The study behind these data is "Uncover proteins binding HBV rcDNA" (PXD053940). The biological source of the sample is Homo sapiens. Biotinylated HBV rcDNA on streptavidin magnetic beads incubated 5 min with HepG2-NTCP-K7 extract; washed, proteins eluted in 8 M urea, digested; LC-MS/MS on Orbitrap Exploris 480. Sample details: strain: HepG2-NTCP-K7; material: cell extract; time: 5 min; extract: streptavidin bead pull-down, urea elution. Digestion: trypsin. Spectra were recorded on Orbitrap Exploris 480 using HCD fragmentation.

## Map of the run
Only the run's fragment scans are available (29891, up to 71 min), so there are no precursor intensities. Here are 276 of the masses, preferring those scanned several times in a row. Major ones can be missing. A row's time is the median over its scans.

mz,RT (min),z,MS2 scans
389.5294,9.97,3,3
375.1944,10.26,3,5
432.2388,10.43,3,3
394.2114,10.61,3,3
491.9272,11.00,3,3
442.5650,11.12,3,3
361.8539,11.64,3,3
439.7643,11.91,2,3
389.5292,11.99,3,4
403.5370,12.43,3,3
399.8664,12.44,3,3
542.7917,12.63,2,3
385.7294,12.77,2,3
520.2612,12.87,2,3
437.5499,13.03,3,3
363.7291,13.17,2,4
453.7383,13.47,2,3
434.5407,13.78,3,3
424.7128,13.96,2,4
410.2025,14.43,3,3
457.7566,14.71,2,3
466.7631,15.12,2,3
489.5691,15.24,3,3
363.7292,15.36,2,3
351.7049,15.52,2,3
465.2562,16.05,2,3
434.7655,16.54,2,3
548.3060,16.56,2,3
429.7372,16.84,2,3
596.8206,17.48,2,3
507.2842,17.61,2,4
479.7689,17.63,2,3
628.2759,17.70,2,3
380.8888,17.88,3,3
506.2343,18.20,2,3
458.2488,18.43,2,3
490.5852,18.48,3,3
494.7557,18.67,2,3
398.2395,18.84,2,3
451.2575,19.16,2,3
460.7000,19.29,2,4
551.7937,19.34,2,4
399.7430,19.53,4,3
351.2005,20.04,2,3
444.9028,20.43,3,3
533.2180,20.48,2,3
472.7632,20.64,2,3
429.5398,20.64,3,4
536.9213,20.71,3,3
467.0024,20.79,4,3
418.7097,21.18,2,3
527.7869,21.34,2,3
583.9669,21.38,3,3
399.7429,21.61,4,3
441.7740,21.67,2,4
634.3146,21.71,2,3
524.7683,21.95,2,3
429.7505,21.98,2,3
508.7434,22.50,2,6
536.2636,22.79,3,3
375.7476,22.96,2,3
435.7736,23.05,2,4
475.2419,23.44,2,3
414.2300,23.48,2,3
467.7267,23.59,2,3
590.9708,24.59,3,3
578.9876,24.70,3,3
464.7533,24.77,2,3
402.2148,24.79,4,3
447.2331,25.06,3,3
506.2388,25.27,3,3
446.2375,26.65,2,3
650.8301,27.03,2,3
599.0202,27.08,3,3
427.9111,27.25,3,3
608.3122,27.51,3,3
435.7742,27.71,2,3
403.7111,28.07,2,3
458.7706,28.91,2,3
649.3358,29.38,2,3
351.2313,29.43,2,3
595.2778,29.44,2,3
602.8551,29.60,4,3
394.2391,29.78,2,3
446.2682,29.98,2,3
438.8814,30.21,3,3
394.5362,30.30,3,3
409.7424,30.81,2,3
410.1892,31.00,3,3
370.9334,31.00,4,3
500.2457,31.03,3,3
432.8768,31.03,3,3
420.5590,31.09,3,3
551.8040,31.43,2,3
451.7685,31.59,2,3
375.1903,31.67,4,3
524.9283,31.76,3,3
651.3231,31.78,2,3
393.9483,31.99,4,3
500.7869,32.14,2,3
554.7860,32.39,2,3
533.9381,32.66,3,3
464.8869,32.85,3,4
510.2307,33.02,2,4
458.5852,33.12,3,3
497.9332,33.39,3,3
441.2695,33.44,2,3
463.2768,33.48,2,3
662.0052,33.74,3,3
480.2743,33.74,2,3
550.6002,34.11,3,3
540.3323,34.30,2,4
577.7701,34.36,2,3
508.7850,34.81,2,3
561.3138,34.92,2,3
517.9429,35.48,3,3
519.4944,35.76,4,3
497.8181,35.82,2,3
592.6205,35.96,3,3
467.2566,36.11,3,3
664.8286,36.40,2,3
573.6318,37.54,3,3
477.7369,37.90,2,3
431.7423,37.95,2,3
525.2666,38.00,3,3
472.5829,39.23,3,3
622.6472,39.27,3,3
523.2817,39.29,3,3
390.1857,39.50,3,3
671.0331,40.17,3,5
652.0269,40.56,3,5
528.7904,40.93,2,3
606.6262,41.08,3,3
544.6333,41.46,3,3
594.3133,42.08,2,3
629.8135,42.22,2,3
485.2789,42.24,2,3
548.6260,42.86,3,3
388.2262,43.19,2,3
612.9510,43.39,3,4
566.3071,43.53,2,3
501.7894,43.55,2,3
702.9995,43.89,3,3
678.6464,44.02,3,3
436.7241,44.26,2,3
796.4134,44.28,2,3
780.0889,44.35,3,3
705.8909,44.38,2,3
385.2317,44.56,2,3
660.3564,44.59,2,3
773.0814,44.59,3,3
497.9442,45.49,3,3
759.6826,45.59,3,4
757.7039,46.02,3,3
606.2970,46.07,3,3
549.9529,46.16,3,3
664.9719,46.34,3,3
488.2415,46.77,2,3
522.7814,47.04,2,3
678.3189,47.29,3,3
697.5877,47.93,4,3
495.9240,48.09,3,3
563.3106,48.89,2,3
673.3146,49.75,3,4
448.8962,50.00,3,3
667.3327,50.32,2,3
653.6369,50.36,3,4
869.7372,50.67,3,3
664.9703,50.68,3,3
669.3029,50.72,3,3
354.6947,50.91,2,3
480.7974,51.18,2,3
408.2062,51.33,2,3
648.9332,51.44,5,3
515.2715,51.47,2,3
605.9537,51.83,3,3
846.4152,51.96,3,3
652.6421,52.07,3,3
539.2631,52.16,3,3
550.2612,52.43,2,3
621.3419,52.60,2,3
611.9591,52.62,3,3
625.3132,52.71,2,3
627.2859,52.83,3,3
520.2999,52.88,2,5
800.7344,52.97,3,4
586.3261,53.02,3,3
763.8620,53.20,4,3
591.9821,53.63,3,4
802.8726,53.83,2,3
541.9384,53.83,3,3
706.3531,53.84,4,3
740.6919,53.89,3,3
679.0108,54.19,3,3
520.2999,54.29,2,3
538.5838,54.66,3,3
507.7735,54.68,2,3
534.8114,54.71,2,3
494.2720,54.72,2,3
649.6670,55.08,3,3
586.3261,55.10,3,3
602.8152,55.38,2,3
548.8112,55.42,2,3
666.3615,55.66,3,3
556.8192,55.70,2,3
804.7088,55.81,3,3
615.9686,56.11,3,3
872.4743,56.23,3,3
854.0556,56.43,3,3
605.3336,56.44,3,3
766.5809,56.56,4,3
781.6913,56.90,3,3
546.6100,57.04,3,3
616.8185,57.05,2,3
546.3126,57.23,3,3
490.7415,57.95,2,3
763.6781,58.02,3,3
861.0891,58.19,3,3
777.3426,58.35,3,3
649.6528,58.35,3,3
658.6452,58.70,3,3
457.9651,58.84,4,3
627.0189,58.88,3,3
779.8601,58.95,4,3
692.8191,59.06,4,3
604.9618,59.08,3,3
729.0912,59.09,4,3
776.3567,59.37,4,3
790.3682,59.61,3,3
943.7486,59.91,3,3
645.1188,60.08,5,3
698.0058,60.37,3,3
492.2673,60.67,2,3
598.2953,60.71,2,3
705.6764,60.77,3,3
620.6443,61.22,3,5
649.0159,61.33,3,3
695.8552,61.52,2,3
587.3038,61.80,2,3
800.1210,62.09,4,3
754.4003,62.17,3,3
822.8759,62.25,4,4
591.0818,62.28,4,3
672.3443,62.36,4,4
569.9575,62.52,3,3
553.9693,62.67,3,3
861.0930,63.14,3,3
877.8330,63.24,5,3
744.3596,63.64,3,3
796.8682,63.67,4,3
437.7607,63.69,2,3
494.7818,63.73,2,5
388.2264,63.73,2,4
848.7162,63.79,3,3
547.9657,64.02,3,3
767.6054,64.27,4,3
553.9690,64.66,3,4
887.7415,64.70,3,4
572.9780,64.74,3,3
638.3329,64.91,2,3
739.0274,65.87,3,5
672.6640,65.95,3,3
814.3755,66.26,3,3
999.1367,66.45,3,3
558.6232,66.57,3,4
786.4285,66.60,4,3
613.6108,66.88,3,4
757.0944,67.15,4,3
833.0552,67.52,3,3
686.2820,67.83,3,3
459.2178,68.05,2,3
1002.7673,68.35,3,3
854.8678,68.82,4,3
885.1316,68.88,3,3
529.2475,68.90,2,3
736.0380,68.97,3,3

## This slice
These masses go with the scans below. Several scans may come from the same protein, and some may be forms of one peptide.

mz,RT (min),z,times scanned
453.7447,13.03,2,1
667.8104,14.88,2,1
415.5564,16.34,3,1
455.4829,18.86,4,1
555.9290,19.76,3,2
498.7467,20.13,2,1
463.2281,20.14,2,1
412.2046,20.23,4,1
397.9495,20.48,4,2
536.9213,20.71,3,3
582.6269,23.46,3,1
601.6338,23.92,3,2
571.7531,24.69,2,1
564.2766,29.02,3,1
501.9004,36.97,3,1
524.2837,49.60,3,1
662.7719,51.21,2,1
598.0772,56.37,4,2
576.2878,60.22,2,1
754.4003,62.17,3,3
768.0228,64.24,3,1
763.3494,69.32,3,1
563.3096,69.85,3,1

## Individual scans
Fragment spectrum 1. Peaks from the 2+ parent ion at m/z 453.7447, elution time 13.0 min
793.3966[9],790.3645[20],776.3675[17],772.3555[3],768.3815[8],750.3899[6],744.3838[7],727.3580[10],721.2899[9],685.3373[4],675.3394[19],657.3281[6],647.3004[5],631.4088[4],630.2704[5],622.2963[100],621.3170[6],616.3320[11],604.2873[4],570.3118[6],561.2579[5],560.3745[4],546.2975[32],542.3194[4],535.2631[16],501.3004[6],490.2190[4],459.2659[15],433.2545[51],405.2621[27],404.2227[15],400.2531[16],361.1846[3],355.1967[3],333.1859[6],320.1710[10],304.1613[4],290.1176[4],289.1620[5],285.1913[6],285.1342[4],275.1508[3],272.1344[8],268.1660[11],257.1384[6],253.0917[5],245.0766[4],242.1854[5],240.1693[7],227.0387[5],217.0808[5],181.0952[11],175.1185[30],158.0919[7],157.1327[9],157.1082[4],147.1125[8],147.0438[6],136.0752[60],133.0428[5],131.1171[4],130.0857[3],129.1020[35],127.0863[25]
Putative peptide: IK(+43.01)SMAASR
Match probability: 65%
Runners-up: (+43.01)-IKSMAASR - 25%
Marked peaks, assuming the first: y1-H2O = 157.1082; y1-NH3 = 158.0919; y1 = 175.1185; b2-NH3 = 268.1660; b2 = 285.1913; int(SMA) = 290.1176; y3 = 333.1859; b3-NH3 = 355.1967; y4 = 404.2227; y5 = 535.2631; y6-H2O = 604.2873; y6 = 622.2963; y7-NH3 = 776.3675; y7 = 793.3966

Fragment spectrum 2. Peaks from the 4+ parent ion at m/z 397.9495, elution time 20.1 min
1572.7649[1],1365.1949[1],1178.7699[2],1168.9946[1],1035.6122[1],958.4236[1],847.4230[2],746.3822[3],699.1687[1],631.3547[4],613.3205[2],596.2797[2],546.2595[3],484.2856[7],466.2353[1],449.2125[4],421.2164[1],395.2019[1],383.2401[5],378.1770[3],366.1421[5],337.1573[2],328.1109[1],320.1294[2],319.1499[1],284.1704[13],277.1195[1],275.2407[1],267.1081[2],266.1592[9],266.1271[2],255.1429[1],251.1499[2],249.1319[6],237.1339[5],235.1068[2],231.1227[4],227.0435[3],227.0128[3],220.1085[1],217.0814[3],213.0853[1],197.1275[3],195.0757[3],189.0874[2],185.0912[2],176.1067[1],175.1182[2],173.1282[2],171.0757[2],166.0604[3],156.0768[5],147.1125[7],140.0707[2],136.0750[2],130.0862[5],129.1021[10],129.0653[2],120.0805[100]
Putative peptide: KHEAFETDFTVHK
Match probability: 99%
Runners-up: none close
Marked peaks: immonium F = 120.0805; y1-H2O = 129.1021; y1-NH3 = 130.0862; y1 = 147.1125; int(TD-CO) = 189.0874; int(TD) = 217.0814; int(VH) = 237.1339; b2-NH3 = 249.1319; b2 = 266.1592; int(HE) = 267.1081; int(FE) = 277.1195; y2 = 284.1704; b3-NH3 = 378.1770; y3 = 383.2401; b3 = 395.2019; b4-NH3 = 449.2125; b4 = 466.2353; y4 = 484.2856; b5-NH3 = 596.2797; y5 = 631.3547; y6 = 746.3822; y7 = 847.4230; b8 = 958.4236

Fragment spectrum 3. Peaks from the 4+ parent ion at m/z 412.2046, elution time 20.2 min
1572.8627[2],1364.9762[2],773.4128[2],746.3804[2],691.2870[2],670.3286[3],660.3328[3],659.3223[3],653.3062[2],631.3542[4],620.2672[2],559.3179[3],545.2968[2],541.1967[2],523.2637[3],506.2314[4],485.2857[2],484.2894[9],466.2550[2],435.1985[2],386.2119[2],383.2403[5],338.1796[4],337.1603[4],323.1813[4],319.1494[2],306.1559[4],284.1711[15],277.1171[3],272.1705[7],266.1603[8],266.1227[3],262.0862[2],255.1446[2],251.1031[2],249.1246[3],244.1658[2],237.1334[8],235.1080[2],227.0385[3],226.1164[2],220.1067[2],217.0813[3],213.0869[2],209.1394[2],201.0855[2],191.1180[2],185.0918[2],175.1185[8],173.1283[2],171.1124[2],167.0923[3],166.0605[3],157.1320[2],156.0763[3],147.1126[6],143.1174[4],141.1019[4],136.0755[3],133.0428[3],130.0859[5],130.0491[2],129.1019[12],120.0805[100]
Relative to scan 2, the neutral mass is about 57.02 Da heavier. Recurring here: that scan's y1, y2, y3, y4, y5 and y6. Moved by the same mass: scan 2's b2 to 323.1813, b4 to 523.2637.
Putative peptide: (+57.02)-KHEAFETDFTVHK
Match probability: 50%
Runners-up: KH(+57.02)EAFETDFTVHK - 20%; anything else - 30%
Marked peaks, assuming the first: immonium F = 120.0805; y1-H2O = 129.1019; y1-NH3 = 130.0859; y1 = 147.1126; int(EA) = 201.0855; int(VH-CO) = 209.1394; int(TD) = 217.0813; int(VH) = 237.1334; int(FT) = 249.1246; y2-H2O = 266.1603; int(FE) = 277.1171; y2 = 284.1711; b2-NH3 = 306.1559; b2 = 323.1813; int(TVH) = 338.1796; y3 = 383.2403; b3-NH3 = 435.1985; y4 = 484.2894; b4-NH3 = 506.2314; b4 = 523.2637; y5 = 631.3542; b5-NH3 = 653.3062; b5 = 670.3286; y6 = 746.3804

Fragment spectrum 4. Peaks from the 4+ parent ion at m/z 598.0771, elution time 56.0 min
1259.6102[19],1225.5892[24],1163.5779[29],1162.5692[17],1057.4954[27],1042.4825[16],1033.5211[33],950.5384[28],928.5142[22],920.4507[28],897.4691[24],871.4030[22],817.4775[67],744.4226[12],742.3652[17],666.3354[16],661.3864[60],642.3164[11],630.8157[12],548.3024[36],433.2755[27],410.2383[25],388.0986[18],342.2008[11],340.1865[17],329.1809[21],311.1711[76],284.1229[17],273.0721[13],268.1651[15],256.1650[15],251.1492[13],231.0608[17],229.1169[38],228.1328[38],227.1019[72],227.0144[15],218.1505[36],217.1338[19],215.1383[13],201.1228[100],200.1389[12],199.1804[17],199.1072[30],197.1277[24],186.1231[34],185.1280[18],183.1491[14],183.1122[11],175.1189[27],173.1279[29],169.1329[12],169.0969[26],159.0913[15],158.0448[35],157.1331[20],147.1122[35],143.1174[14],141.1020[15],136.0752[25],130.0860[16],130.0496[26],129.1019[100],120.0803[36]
Putative peptide: (+43.01)-RLEAELAAHEPAIQGVLDTGKK
Match probability: 35%
Runners-up: anything else - 65%
Marked peaks: y1-H2O = 129.1019; y1-NH3 = 130.0860; y1 = 147.1122; int(LAA) = 256.1650; int(PAIQ) = 410.2383; y4 = 433.2755; y5 = 548.3024; b11 2+ = 630.8157; b5 = 642.3164; y6 = 661.3864; b12 2+ = 666.3354; y8 = 817.4775; b8 = 897.4691; y9-NH3 = 928.5142; b10 = 1163.5779

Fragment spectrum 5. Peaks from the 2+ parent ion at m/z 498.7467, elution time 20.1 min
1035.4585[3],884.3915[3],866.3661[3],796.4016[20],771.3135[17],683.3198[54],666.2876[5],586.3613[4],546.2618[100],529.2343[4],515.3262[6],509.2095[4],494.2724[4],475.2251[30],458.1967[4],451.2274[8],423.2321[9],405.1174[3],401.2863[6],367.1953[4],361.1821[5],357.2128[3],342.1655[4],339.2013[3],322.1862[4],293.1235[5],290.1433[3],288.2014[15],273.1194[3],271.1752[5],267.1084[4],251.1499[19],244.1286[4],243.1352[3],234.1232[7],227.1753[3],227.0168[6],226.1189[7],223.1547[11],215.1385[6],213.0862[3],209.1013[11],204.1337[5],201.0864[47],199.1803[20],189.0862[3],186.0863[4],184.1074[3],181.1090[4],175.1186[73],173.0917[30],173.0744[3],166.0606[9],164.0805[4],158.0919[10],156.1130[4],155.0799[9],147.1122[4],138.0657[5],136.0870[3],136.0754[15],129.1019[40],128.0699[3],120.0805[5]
Putative peptide: AELHANADR
Match probability: 99%
Runners-up: none close
Marked peaks: y1-NH3 = 158.0919; a2 = 173.0917; y1 = 175.1186; int(HA-CO) = 181.1090; int(AN) = 186.0863; b2 = 201.0864; int(HA) = 209.1013; int(EL-CO) = 215.1385; int(LH-CO) = 223.1547; b4 2+ = 226.1189; int(EL) = 243.1352; int(LH) = 251.1499; y2-NH3 = 273.1194; y2 = 290.1433; int(LHA) = 322.1862; y6 2+ = 342.1655; y3 = 361.1821; a4 = 423.2321; b4 = 451.2274; y4-NH3 = 458.1967; y4 = 475.2251; y5-NH3 = 529.2343; y5 = 546.2618; y6-NH3 = 666.2876; y6 = 683.3198; y7 = 796.4016

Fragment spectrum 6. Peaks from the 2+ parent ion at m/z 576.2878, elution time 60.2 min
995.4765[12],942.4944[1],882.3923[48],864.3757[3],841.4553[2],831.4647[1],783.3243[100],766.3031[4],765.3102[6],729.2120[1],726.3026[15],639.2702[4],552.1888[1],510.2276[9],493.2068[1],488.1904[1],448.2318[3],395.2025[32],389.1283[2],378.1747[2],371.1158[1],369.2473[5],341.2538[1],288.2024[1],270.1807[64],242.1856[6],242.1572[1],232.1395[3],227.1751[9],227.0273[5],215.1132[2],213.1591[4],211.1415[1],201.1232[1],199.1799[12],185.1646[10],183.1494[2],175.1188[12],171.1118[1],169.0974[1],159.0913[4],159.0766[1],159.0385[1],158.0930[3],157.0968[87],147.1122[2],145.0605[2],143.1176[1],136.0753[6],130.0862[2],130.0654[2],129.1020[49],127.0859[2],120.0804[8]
Putative peptide: (+43.01)-LLVGSEDYGR
Match probability: 90%
Runners-up: none close
Marked peaks: a1 = 129.1020; immonium Y = 136.0753; int(GS) = 145.0605; b1 = 157.0968; y1-NH3 = 158.0930; y1 = 175.1188; int(LV-CO) = 185.1646; int(LV) = 213.1591; y2-NH3 = 215.1132; y2 = 232.1395; a2 = 242.1856; b2 = 270.1807; a3 = 341.2538; b3 = 369.2473; y3-NH3 = 378.1747; int(GSED) = 389.1283; y3 = 395.2025; y4-NH3 = 493.2068; y4 = 510.2276; y5 = 639.2702; y6 = 726.3026; y7-H2O = 765.3102; y7-NH3 = 766.3031; y7 = 783.3243; y8-H2O = 864.3757; y8 = 882.3923; y9 = 995.4765

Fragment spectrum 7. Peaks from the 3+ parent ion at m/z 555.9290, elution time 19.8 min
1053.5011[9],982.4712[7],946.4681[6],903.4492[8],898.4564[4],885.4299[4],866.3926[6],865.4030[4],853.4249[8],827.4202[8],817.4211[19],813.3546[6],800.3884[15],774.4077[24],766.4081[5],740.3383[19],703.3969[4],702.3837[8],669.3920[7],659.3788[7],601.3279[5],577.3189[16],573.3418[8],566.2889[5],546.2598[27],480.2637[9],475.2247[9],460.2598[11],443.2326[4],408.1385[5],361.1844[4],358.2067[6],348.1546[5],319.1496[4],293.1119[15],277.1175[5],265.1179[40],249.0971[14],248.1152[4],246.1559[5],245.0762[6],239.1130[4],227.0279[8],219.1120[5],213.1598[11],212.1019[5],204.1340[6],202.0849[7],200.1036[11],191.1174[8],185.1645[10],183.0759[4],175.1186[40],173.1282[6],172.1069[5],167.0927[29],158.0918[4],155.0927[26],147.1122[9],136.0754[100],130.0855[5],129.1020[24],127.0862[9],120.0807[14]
Compared with scan 5, the neutral mass is about 669.29 Da heavier. Recurring here: scan 5's y1, y3, y4 and y5.
Putative peptide: HQAFEAELH(+57.02)ANADR
Match probability: 90%
Runners-up: none close
Marked peaks: immonium F = 120.0807; y1-NH3 = 158.0918; y1 = 175.1186; b2-H2O = 248.1152; b2-NH3 = 249.0971; y5-NH3 2+ = 265.1179; b3-H2O = 319.1496; int(AFE) = 348.1546; y3 = 361.1844; y4 = 475.2247; y5 = 546.2598; y6 = 740.3383; b7 = 813.3546; y7 = 853.4249; y8 = 982.4712; y9 = 1053.5011

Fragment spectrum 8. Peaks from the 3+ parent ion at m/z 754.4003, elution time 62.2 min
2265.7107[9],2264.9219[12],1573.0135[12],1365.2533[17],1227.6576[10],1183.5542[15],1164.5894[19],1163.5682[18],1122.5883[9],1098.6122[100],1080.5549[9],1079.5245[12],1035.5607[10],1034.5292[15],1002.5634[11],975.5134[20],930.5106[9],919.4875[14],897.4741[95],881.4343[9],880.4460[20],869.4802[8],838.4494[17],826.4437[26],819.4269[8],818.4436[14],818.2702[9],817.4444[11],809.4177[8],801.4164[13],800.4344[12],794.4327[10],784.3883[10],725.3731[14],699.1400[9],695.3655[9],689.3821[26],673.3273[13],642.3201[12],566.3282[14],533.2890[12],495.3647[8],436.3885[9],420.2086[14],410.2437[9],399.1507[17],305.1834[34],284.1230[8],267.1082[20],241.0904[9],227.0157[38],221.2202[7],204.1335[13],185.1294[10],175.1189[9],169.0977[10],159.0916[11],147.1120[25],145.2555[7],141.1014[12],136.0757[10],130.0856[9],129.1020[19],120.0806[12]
Putative peptide: (+43.01)-RLEAELAAHEPAIQGVLDTGK
Match probability: 80%
Runners-up: anything else - 20%
Marked peaks: y1-H2O = 129.1020; y1-NH3 = 130.0856; int(PA-CO) = 141.1014; y1 = 147.1120; int(PA) = 169.0977; int(LA) = 185.1294; y2 = 204.1335; int(HE) = 267.1082; y3 = 305.1834; y4 = 420.2086; y5 = 533.2890; int(PAIQGV) = 566.3282; b5 = 642.3201; y7 = 689.3821; b7-NH3 = 809.4177; y8 = 817.4444; b7 = 826.4437; a8 = 869.4802; b8-NH3 = 880.4460; b8 = 897.4741; y9 = 930.5106; b9 = 1034.5292; y11 = 1098.6122; b10 = 1163.5682; y12 = 1227.6576

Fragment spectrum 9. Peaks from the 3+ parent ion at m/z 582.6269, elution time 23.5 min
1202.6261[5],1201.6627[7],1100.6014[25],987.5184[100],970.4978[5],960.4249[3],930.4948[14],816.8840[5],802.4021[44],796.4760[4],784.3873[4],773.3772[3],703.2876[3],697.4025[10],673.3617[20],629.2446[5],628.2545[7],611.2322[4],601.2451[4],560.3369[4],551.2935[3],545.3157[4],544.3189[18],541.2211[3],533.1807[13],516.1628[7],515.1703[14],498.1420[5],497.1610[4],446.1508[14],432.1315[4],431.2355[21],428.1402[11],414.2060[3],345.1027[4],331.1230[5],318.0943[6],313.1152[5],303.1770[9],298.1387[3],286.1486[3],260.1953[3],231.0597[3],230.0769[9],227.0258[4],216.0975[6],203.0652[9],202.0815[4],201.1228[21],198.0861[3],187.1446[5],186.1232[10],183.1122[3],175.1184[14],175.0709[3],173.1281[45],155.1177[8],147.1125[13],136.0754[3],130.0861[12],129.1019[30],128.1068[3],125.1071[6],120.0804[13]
Putative peptide: LSDDNTIGKEEIQQR
Match probability: 99%
Runners-up: none close
Marked peaks: a2 = 173.1281; int(SD-CO) = 175.0709; y1 = 175.1184; b2-H2O = 183.1122; int(GK) = 186.1232; int(NT-H2O) = 198.0861; b2 = 201.1228; int(DN-CO) = 202.0815; int(SD) = 203.0652; int(NT) = 216.0975; int(DN) = 230.0769; int(DD) = 231.0597; y2-NH3 = 286.1486; b3-H2O = 298.1387; y2 = 303.1770; int(DNT-H2O) = 313.1152; int(SDD) = 318.0943; int(DNT) = 331.1230; int(DDN) = 345.1027; y3-NH3 = 414.2060; y3 = 431.2355; int(SDDN) = 432.1315; int(DDNT) = 446.1508; y4 = 544.3189; b6-H2O = 628.2545; b6-NH3 = 629.2446; y5 = 673.3617; y13 2+ = 773.3772; y6-H2O = 784.3873; y6 = 802.4021; y7 = 930.4948; y8-NH3 = 970.4978; y8 = 987.5184; y9 = 1100.6014

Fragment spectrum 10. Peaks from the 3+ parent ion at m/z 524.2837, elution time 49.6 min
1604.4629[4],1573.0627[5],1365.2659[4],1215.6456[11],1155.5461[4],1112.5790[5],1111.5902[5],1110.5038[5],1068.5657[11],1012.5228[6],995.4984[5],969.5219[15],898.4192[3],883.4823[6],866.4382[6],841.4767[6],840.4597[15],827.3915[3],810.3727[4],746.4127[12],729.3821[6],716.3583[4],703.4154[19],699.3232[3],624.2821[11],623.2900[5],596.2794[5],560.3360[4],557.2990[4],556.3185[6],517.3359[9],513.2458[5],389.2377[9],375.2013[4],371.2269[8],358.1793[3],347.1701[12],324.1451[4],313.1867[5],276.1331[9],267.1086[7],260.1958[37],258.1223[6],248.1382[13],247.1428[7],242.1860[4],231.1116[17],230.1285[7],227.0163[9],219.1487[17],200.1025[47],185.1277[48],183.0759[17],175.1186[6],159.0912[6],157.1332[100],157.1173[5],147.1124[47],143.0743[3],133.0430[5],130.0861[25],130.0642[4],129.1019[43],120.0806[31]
Putative peptide: LAQFVEHWK(+43.01)ELK
Match probability: 50%
Runners-up: anything else - 50%
Marked peaks: immonium F = 120.0806; y1-H2O = 129.1019; y1-NH3 = 130.0861; y1 = 147.1124; a2 = 157.1332; immonium W = 159.0912; b2 = 185.1277; int(AQ) = 200.1025; int(FV-CO) = 219.1487; y2-H2O = 242.1860; int(FV) = 247.1428; int(QF-CO) = 248.1382; y2 = 260.1958; int(EH) = 267.1086; int(QF) = 276.1331; b3 = 313.1867; int(HW) = 324.1451; int(AQF) = 347.1701; y3-H2O = 371.2269; int(QFV) = 375.2013; y3 = 389.2377; int(FVEH) = 513.2458; y4 = 560.3360; y11 2+ = 729.3821; y5 = 746.4127; y6-NH3 = 866.4382; y6 = 883.4823; y7-NH3 = 995.4984; y7 = 1012.5228; y8 = 1111.5902

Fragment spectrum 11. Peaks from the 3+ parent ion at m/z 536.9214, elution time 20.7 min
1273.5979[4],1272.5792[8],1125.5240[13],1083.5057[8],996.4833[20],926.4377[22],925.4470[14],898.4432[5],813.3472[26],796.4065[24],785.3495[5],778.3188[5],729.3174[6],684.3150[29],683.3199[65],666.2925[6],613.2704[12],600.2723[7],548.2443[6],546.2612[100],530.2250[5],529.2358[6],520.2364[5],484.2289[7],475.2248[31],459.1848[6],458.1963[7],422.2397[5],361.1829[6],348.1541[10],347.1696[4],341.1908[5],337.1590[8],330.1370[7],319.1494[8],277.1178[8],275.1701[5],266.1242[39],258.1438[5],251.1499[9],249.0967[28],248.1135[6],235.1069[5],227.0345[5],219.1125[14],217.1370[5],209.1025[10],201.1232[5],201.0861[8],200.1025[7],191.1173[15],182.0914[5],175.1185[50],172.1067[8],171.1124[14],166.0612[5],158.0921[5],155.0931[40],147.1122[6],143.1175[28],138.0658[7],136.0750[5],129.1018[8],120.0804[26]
Relative to scan 7, this peptide measures about 57.02 Da lighter. Shared peaks include scan 7's b7, y1, y3, y4 and y5. Moved by the same mass: that scan's y6 to 683.3199, y7 to 796.4065, y8 to 925.4470, y9 to 996.4833.
Putative peptide: HQAFEAELHANADR
Match probability: 99%
Runners-up: none close
Marked peaks: immonium F = 120.0804; y1-NH3 = 158.0921; int(QA-CO) = 172.1067; y1 = 175.1185; int(AF-CO) = 191.1173; int(QA) = 200.1025; int(EA) = 201.0861; int(HA) = 209.1025; int(AF) = 219.1125; b2-H2O = 248.1135; b2-NH3 = 249.0967; int(LH) = 251.1499; b2 = 266.1242; int(FE) = 277.1178; b3-H2O = 319.1494; b3 = 337.1590; int(QAF) = 347.1696; int(AFE) = 348.1541; y3 = 361.1829; y4-NH3 = 458.1963; y4 = 475.2248; b4 = 484.2289; y5-NH3 = 529.2358; y5 = 546.2612; b5 = 613.2704; b6-H2O = 666.2925; y6 = 683.3199; b6 = 684.3150; y7 = 796.4065; b7 = 813.3472; a8 = 898.4432; y8 = 925.4470; b8 = 926.4377; y9 = 996.4833; y10 = 1125.5240

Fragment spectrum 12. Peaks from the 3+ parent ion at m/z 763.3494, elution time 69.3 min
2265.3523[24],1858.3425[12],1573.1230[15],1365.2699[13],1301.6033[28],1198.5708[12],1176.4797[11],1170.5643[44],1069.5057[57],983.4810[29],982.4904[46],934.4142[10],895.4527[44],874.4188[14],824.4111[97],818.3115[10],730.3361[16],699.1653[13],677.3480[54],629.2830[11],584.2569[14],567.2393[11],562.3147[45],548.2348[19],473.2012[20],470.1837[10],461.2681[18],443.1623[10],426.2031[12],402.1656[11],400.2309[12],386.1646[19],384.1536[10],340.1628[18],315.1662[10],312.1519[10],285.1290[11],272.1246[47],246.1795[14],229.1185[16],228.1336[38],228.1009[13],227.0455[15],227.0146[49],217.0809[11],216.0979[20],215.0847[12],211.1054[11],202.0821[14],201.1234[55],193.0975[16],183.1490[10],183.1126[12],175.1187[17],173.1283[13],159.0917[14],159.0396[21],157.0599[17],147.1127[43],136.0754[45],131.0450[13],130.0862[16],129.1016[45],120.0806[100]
Putative peptide: (+43.01)-DLNSQADSLMTSSAFDTSQVK
Match probability: 85%
Runners-up: anything else - 15%
Marked peaks: immonium F = 120.0806; y1-H2O = 129.1016; y1-NH3 = 130.0862; a1 = 131.0450; y1 = 147.1127; b1 = 159.0396; int(SL-CO) = 173.1283; int(SL-H2O) = 183.1126; int(SL) = 201.1234; int(NS) = 202.0821; int(SQ) = 216.0979; int(DT) = 217.0809; int(LN) = 228.1336; y2 = 246.1795; b2 = 272.1246; int(LNS) = 315.1662; b3 = 386.1646; y4 = 461.2681; b4 = 473.2012; y5 = 562.3147; y6 = 677.3480; y7 = 824.4111; y8 = 895.4527; y9 = 982.4904; y10 = 1069.5057; y11 = 1170.5643; y12 = 1301.6033

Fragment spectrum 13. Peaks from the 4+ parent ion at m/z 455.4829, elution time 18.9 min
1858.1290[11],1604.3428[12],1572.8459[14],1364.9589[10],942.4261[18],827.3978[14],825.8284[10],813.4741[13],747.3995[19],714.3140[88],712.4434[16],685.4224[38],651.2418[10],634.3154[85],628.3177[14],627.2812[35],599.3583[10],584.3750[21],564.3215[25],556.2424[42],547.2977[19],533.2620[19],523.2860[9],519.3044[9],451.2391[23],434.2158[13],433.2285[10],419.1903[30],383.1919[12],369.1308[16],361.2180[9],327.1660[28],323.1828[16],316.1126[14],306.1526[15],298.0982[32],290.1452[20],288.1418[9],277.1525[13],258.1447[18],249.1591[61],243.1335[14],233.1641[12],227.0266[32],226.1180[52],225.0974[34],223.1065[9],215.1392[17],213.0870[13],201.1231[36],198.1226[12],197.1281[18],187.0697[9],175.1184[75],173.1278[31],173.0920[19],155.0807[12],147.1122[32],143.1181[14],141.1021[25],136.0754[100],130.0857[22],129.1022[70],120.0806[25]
Putative peptide: KH(+57.02)QLLEADISAHEDR
Match probability: 55%
Runners-up: (+57.02)-KHQLLEADISAHEDR - 20%; anything else - 25%
Marked peaks, assuming the first: y1 = 175.1184; y2 = 290.1452; b2-NH3 = 306.1526; int(EAD) = 316.1126; b2 = 323.1828; y3 = 419.1903; b3-H2O = 433.2285; b3-NH3 = 434.2158; b3 = 451.2391; b4-NH3 = 547.2977; y4 = 556.2424; b4 = 564.3215; y5 = 627.2812; y6 = 714.3140; y7 = 827.3978; y8 = 942.4261

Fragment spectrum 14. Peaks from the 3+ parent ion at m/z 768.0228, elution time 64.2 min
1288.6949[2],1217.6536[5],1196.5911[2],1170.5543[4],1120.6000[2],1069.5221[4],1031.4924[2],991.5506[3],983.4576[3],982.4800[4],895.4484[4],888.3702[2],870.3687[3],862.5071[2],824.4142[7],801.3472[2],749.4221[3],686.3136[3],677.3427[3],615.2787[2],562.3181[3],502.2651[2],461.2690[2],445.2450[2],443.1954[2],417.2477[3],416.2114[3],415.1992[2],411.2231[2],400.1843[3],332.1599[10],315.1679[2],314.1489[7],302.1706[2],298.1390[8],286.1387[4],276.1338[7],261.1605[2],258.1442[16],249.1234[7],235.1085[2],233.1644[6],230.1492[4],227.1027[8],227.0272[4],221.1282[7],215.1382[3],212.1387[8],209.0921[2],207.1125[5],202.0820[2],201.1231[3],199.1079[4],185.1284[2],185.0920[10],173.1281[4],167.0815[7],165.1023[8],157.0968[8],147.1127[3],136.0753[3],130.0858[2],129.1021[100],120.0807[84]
Relative to scan 12, this peptide measures about 14.02 Da heavier. The peaks in common include that scan's y4, y5, y6, y7, y8, y9, y10 and y11. Moved by the same mass: that scan's b2 to 286.1387, b3 to 400.1843.
Putative peptide: (+57.02)-DLNSQADSLMTSSAFDTSQVK
Match probability: 70%
Runners-up: anything else - 30%
Marked peaks: immonium F = 120.0807; y1-H2O = 129.1021; y1-NH3 = 130.0858; y1 = 147.1127; a2 = 258.1442; b2 = 286.1387; int(LNS) = 315.1679; b3 = 400.1843; int(TSQV) = 416.2114; y4 = 461.2690; y5 = 562.3181; b5 = 615.2787; y6 = 677.3427; b6 = 686.3136; b7 = 801.3472; y7 = 824.4142; b8-H2O = 870.3687; b8 = 888.3702; y8 = 895.4484; y9 = 982.4800; b9-H2O = 983.4576; y10 = 1069.5221; y11 = 1170.5543

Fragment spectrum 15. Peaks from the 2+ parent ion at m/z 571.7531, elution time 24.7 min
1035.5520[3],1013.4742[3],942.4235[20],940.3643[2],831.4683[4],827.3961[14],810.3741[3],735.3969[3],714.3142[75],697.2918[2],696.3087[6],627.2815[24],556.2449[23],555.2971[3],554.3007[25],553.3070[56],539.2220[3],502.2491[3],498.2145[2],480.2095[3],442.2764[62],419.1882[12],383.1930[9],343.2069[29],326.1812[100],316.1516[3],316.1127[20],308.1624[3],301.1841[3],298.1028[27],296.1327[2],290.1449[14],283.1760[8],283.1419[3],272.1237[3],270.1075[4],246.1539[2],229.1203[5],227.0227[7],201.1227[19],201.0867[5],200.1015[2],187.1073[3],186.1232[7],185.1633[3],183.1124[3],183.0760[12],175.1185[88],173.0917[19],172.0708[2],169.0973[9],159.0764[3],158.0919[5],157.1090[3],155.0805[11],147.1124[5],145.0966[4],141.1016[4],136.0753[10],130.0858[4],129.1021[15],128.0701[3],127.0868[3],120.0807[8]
Putative peptide: EADISAHEDR
Match probability: 90%
Runners-up: none close
Marked peaks: y1-H2O = 157.1090; y1-NH3 = 158.0919; int(SA) = 159.0764; a2 = 173.0917; y1 = 175.1185; b2-H2O = 183.0760; int(IS-H2O) = 183.1124; b2 = 201.0867; int(IS) = 201.1227; y2 = 290.1449; int(SAH) = 296.1327; b3-H2O = 298.1028; b3 = 316.1127; int(DIS) = 316.1516; y3 = 419.1882; b5-H2O = 498.2145; y4-NH3 = 539.2220; y4 = 556.2449; y5 = 627.2815; y6-H2O = 696.3087; y6-NH3 = 697.2918; y6 = 714.3142; y7-NH3 = 810.3741; y7 = 827.3961; y8 = 942.4235

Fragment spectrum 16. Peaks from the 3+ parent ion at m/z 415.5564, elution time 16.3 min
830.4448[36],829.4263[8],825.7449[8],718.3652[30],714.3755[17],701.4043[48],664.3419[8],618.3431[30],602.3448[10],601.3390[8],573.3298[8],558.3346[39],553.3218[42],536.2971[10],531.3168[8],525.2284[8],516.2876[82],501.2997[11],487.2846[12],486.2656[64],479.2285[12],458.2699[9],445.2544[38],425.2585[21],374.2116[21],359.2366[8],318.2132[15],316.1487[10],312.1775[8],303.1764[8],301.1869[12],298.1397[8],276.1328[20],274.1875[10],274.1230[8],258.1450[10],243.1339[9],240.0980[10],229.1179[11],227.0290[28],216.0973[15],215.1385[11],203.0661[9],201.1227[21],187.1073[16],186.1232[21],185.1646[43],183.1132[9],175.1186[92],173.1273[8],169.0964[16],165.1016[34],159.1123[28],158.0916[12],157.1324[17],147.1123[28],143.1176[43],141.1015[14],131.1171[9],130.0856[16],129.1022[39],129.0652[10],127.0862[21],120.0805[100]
Putative peptide: VSDLEK(+57.02)AAAQR
Match probability: 75%
Runners-up: anything else - 25%
Marked peaks: y1-NH3 = 158.0916; a2 = 159.1123; b2-H2O = 169.0964; y1 = 175.1186; b2 = 187.1073; int(SDL-H2O) = 298.1397; y2 = 303.1764; int(SDL) = 316.1487; y3 = 374.2116; y4 = 445.2544; y5 = 516.2876; y6 = 701.4043; y7 = 830.4448

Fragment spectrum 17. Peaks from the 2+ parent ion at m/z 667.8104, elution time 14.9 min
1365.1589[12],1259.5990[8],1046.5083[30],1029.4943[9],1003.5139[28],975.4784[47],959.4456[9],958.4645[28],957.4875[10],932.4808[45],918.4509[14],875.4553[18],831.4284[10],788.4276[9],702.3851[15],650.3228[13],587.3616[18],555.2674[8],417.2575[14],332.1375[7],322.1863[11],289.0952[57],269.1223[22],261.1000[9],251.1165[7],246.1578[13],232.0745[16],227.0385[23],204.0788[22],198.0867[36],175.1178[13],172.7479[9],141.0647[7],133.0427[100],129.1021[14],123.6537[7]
Putative peptide: GAC(+57.02)AGSEDAVK(+43.01)AR
Match probability: 90%
Runners-up: none close
Marked peaks: immonium C(cam) = 133.0427; y1 = 175.1178; int(AC(+57.02)-CO) = 204.0788; int(AC(+57.02)) = 232.0745; y2 = 246.1578; a3 = 261.1000; b3 = 289.0952; y3 = 417.2575; y5 = 587.3616; y6 = 702.3851; y7 = 831.4284; y8 = 918.4509; y9-H2O = 957.4875; y9-NH3 = 958.4645; y9 = 975.4784; y10-NH3 = 1029.4943; y10 = 1046.5083

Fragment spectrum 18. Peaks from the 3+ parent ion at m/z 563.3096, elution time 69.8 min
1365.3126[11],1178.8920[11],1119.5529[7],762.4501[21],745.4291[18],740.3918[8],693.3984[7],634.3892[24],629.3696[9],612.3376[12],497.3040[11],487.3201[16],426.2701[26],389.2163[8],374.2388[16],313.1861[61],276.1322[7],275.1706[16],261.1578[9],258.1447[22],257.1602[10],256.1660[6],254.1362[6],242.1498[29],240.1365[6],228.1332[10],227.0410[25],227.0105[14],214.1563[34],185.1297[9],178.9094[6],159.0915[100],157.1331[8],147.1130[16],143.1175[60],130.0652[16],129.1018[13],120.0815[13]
Putative peptide: (+57.02)-LAALADQWQFLVQK
Match probability: 75%
Runners-up: anything else - 25%
Marked peaks: immonium F = 120.0815; y1-H2O = 129.1018; a1 = 143.1175; y1 = 147.1130; int(AL-CO) = 157.1331; immonium W = 159.0915; int(AL) = 185.1297; a2 = 214.1563; int(VQ) = 228.1332; b2 = 242.1498; int(AAL) = 256.1660; y2-H2O = 257.1602; y2-NH3 = 258.1447; int(FL) = 261.1578; y2 = 275.1706; int(QF) = 276.1322; b3 = 313.1861; y3 = 374.2388; int(QFL) = 389.2163; b4 = 426.2701; y4 = 487.3201; b5 = 497.3040; b6 = 612.3376; y5 = 634.3892; b7 = 740.3918; y6-NH3 = 745.4291; y6 = 762.4501

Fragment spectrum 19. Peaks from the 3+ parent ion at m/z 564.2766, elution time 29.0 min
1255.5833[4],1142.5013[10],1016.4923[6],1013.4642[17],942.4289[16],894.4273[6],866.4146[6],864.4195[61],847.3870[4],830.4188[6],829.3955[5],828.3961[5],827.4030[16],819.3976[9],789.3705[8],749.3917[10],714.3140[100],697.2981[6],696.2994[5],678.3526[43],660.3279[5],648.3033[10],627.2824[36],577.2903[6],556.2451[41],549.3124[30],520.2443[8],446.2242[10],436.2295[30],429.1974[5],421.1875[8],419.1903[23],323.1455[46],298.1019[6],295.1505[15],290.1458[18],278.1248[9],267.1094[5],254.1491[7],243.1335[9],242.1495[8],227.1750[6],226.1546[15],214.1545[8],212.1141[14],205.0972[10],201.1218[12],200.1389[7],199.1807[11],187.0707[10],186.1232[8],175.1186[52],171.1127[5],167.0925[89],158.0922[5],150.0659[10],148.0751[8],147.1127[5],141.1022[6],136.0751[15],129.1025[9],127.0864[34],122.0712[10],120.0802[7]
Compared with scan 15, the neutral mass is about 548.32 Da heavier. Shared peaks include that scan's y1, y2, y3, y4, y5, y6, y7 and y8. Moved by the same mass: scan 15's b2 to 749.3917 (b6 here), b3 to 864.4195 (b7 here).
Putative peptide: (+57.02)-HQLLEADISAHEDR
Match probability: 60%
Runners-up: H(+57.02)QLLEADISAHEDR - 15%; anything else - 25%
Marked peaks, assuming the first: y1-NH3 = 158.0922; a1 = 167.0925; y1 = 175.1186; int(AD) = 187.0707; int(LL-CO) = 199.1807; int(IS) = 201.1218; int(QL-CO) = 214.1545; int(LL) = 227.1750; int(QL) = 242.1495; int(LE) = 243.1335; int(HE) = 267.1094; y2 = 290.1458; a2 = 295.1505; b2 = 323.1455; y3 = 419.1903; int(LEAD) = 429.1974; b3 = 436.2295; b4 = 549.3124; y4 = 556.2451; y5 = 627.2824; b5 = 678.3526; y6-H2O = 696.2994; y6 = 714.3140; b6 = 749.3917; y7 = 827.4030; b7-NH3 = 847.3870; b7 = 864.4195; y8 = 942.4289; y9 = 1013.4642; y10 = 1142.5013; y11 = 1255.5833

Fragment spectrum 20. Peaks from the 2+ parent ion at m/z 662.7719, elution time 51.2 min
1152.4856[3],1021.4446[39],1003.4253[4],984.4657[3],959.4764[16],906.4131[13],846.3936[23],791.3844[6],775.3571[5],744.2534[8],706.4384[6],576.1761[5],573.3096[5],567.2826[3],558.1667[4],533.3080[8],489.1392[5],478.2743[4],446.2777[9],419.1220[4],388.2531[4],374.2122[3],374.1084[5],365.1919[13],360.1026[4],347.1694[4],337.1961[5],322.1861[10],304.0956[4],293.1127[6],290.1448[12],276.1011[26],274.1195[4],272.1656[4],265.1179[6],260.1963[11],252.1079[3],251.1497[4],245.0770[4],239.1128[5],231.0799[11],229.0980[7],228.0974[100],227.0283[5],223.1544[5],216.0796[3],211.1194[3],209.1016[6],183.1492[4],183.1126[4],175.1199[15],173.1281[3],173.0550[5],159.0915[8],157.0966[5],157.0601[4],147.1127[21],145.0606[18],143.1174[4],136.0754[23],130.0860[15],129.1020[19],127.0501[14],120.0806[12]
Putative peptide: (+57.02)-DMDDEESWIK
Match probability: 75%
Runners-up: D(+57.02)MDDEESWIK - 15%
Marked peaks, assuming the first: y1-H2O = 129.1020; y1-NH3 = 130.0860; a1 = 145.0606; y1 = 147.1127; immonium W = 159.0915; b1 = 173.0550; y2 = 260.1963; a2 = 276.1011; b2 = 304.0956; int(DDE) = 360.1026; b3 = 419.1220; y3 = 446.2777; y4 = 533.3080; y6 = 791.3844; y7 = 906.4131; y8-H2O = 1003.4253; y8 = 1021.4446; y9 = 1152.4856

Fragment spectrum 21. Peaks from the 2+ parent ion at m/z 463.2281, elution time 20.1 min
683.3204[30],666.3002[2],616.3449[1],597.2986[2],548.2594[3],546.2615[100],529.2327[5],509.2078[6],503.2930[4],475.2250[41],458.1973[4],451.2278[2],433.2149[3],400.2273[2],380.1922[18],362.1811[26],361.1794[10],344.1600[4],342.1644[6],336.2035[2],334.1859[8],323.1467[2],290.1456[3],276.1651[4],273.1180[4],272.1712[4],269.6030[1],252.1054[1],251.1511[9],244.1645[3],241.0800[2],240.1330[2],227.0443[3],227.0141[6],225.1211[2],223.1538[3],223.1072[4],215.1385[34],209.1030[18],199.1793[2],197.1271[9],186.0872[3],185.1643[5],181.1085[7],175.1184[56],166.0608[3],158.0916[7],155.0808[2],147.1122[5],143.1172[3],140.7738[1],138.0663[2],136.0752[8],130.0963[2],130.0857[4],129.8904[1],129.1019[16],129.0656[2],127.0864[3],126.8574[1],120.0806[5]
Against scan 5, the neutral mass is about 71.04 Da lighter. Recurring here: that scan's y1, y2, y3, y4, y5, y6 and y6 2+. Moved by the same mass: scan 5's b4 to 380.1922 (b3 here).
Putative peptide: ELHANADR
Match probability: 99%
Runners-up: none close
Marked peaks: y1-NH3 = 158.0916; y1 = 175.1184; int(HA-CO) = 181.1085; int(AN) = 186.0872; int(HA) = 209.1030; a2 = 215.1385; int(LH-CO) = 223.1538; b2-H2O = 225.1211; int(LH) = 251.1511; y2-NH3 = 273.1180; y2 = 290.1456; int(HAN) = 323.1467; y6 2+ = 342.1644; y3 = 361.1794; b3-H2O = 362.1811; b3 = 380.1922; b4-H2O = 433.2149; b4 = 451.2278; y4-NH3 = 458.1973; y4 = 475.2250; y5-NH3 = 529.2327; y5 = 546.2615; y6-NH3 = 666.3002; y6 = 683.3204

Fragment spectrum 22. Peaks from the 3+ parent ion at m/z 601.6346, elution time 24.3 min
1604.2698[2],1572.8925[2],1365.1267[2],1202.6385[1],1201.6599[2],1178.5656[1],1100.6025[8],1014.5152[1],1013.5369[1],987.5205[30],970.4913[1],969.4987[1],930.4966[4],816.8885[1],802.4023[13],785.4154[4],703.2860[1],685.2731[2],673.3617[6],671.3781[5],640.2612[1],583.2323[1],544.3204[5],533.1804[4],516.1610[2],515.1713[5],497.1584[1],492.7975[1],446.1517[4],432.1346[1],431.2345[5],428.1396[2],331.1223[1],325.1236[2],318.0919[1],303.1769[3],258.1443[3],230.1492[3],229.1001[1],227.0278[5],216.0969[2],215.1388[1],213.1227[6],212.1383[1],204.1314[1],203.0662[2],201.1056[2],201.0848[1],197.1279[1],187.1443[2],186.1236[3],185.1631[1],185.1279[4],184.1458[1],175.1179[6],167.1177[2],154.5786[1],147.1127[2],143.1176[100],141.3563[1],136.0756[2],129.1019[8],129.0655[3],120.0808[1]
Relative to scan 9, this peptide measures about 57.02 Da heavier. The peaks in common include scan 9's y2, y3, y4, y5, y6, y7, y8 and y9. Shifted by that mass: that scan's b2 to 258.1443.
Putative peptide: (+57.02)-LSDDNTIGKEEIQQR
Match probability: 90%
Runners-up: none close
Marked peaks: a1 = 143.1176; y1 = 175.1179; int(GK) = 186.1236; int(TI-CO) = 187.1443; int(TI-H2O) = 197.1279; int(SD) = 203.0662; int(TI) = 215.1388; int(NT) = 216.0969; a2 = 230.1492; b2 = 258.1443; y2 = 303.1769; int(SDD) = 318.0919; int(DNT) = 331.1223; y3 = 431.2345; int(SDDN) = 432.1346; int(DDNT) = 446.1517; y4 = 544.3204; y5 = 673.3617; b6-H2O = 685.2731; b6 = 703.2860; y6 = 802.4023; y14 2+ = 816.8885; y7 = 930.4966; y8-H2O = 969.4987; y8-NH3 = 970.4913; y8 = 987.5205; y9 = 1100.6025; y10 = 1201.6599

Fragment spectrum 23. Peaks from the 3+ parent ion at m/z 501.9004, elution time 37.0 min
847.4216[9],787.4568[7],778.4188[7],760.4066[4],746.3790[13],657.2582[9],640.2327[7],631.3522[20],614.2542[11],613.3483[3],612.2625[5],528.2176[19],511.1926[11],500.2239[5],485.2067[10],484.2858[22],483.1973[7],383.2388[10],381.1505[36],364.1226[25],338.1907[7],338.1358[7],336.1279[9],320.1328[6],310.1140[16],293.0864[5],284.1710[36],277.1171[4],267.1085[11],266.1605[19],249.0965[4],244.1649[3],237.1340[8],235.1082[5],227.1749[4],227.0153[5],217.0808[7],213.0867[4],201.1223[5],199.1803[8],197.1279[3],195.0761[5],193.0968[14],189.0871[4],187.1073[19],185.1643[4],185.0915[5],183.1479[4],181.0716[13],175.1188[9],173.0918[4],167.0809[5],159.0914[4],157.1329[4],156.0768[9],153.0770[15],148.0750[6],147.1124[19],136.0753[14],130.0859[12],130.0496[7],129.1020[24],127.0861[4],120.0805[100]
Compared with scan 2, the neutral mass is about 85.09 Da lighter. The peaks in common include scan 2's y1, y2, y3, y4, y5, y6 and y7. Shifted by that mass: that scan's b2 to 181.0716 (b1 here), b3 to 310.1140 (b2 here), b4 to 381.1505 (b3 here).
Putative peptide: (+43.01)-HEAFETDFTVHK
Match probability: 90%
Runners-up: none close
Marked peaks: immonium F = 120.0805; y1-H2O = 129.1020; y1-NH3 = 130.0859; y1 = 147.1124; a1 = 153.0770; b1 = 181.0716; int(TD-CO) = 189.0871; int(TV) = 201.1223; int(TD) = 217.0808; int(VH) = 237.1340; y2-H2O = 266.1605; int(FE) = 277.1171; y2 = 284.1710; b2 = 310.1140; b5-H2O 2+ = 320.1328; b3 = 381.1505; y3 = 383.2388; y4 = 484.2858; a4 = 500.2239; b4 = 528.2176; y5-H2O = 613.3483; y5 = 631.3522; b5 = 657.2582; y6 = 746.3790; y7 = 847.4216

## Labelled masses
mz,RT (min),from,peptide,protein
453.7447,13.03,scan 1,IK(+43.01)SMAASR (site uncertain),SPTAN1
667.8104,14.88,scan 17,GAC(+57.02)AGSEDAVK(+43.01)AR,SPTAN1
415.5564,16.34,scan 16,VSDLEK(+57.02)AAAQR (uncertain),"SPTAN1, if the peptide is right"
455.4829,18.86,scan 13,KH(+57.02)QLLEADISAHEDR (uncertain),"SPTAN1, if the peptide is right"
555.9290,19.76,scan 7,HQAFEAELH(+57.02)ANADR,SPTAN1
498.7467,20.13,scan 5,AELHANADR,SPTAN1
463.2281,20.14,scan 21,ELHANADR,SPTAN1
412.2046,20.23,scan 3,(+57.02)-KHEAFETDFTVHK (uncertain),"SPTAN1, if the peptide is right"
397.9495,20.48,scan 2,KHEAFETDFTVHK,SPTAN1
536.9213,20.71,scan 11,HQAFEAELHANADR,SPTAN1
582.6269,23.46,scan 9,LSDDNTIGKEEIQQR,SPTAN1
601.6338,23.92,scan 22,(+57.02)-LSDDNTIGKEEIQQR,SPTAN1
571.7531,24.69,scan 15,EADISAHEDR,SPTAN1
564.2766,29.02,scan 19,(+57.02)-HQLLEADISAHEDR (uncertain),"SPTAN1, if the peptide is right"
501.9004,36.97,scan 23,(+43.01)-HEAFETDFTVHK,SPTAN1
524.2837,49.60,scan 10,LAQFVEHWK(+43.01)ELK (uncertain),"SPTAN1, if the peptide is right"
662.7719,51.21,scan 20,(+57.02)-DMDDEESWIK (site uncertain),SPTAN1
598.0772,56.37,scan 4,(+43.01)-RLEAELAAHEPAIQGVLDTGKK (only a guess),"SPTAN1, if the peptide is right"
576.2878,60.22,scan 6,(+43.01)-LLVGSEDYGR,SPTAN1
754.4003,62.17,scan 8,(+43.01)-RLEAELAAHEPAIQGVLDTGK (uncertain),"SPTAN1, if the peptide is right"
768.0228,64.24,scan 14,(+57.02)-DLNSQADSLMTSSAFDTSQVK (uncertain),"SPTAN1, if the peptide is right"
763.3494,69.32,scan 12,(+43.01)-DLNSQADSLMTSSAFDTSQVK,SPTAN1
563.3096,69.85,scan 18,(+57.02)-LAALADQWQFLVQK (uncertain),"SPTAN1, if the peptide is right"

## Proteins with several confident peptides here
- Scans 1, 2, 5, 6, 7, 9, 11, 12, 15, 17, 20, 21, 22 and 23: 12 peptides of Spectrin alpha chain, non-erythrocytic 1 (SPTAN1, Q13813). These scans cover residues 1592-1605, 1620-1632, 1704-1713, 1716-1736, 1749-1756, 1772-1781, 1785-1794, 1830-1844 and 1911-1923 of its 2472 residues. Scans 3, 4, 8, 10, 13, 14, 16, 18 and 19 may belong here too.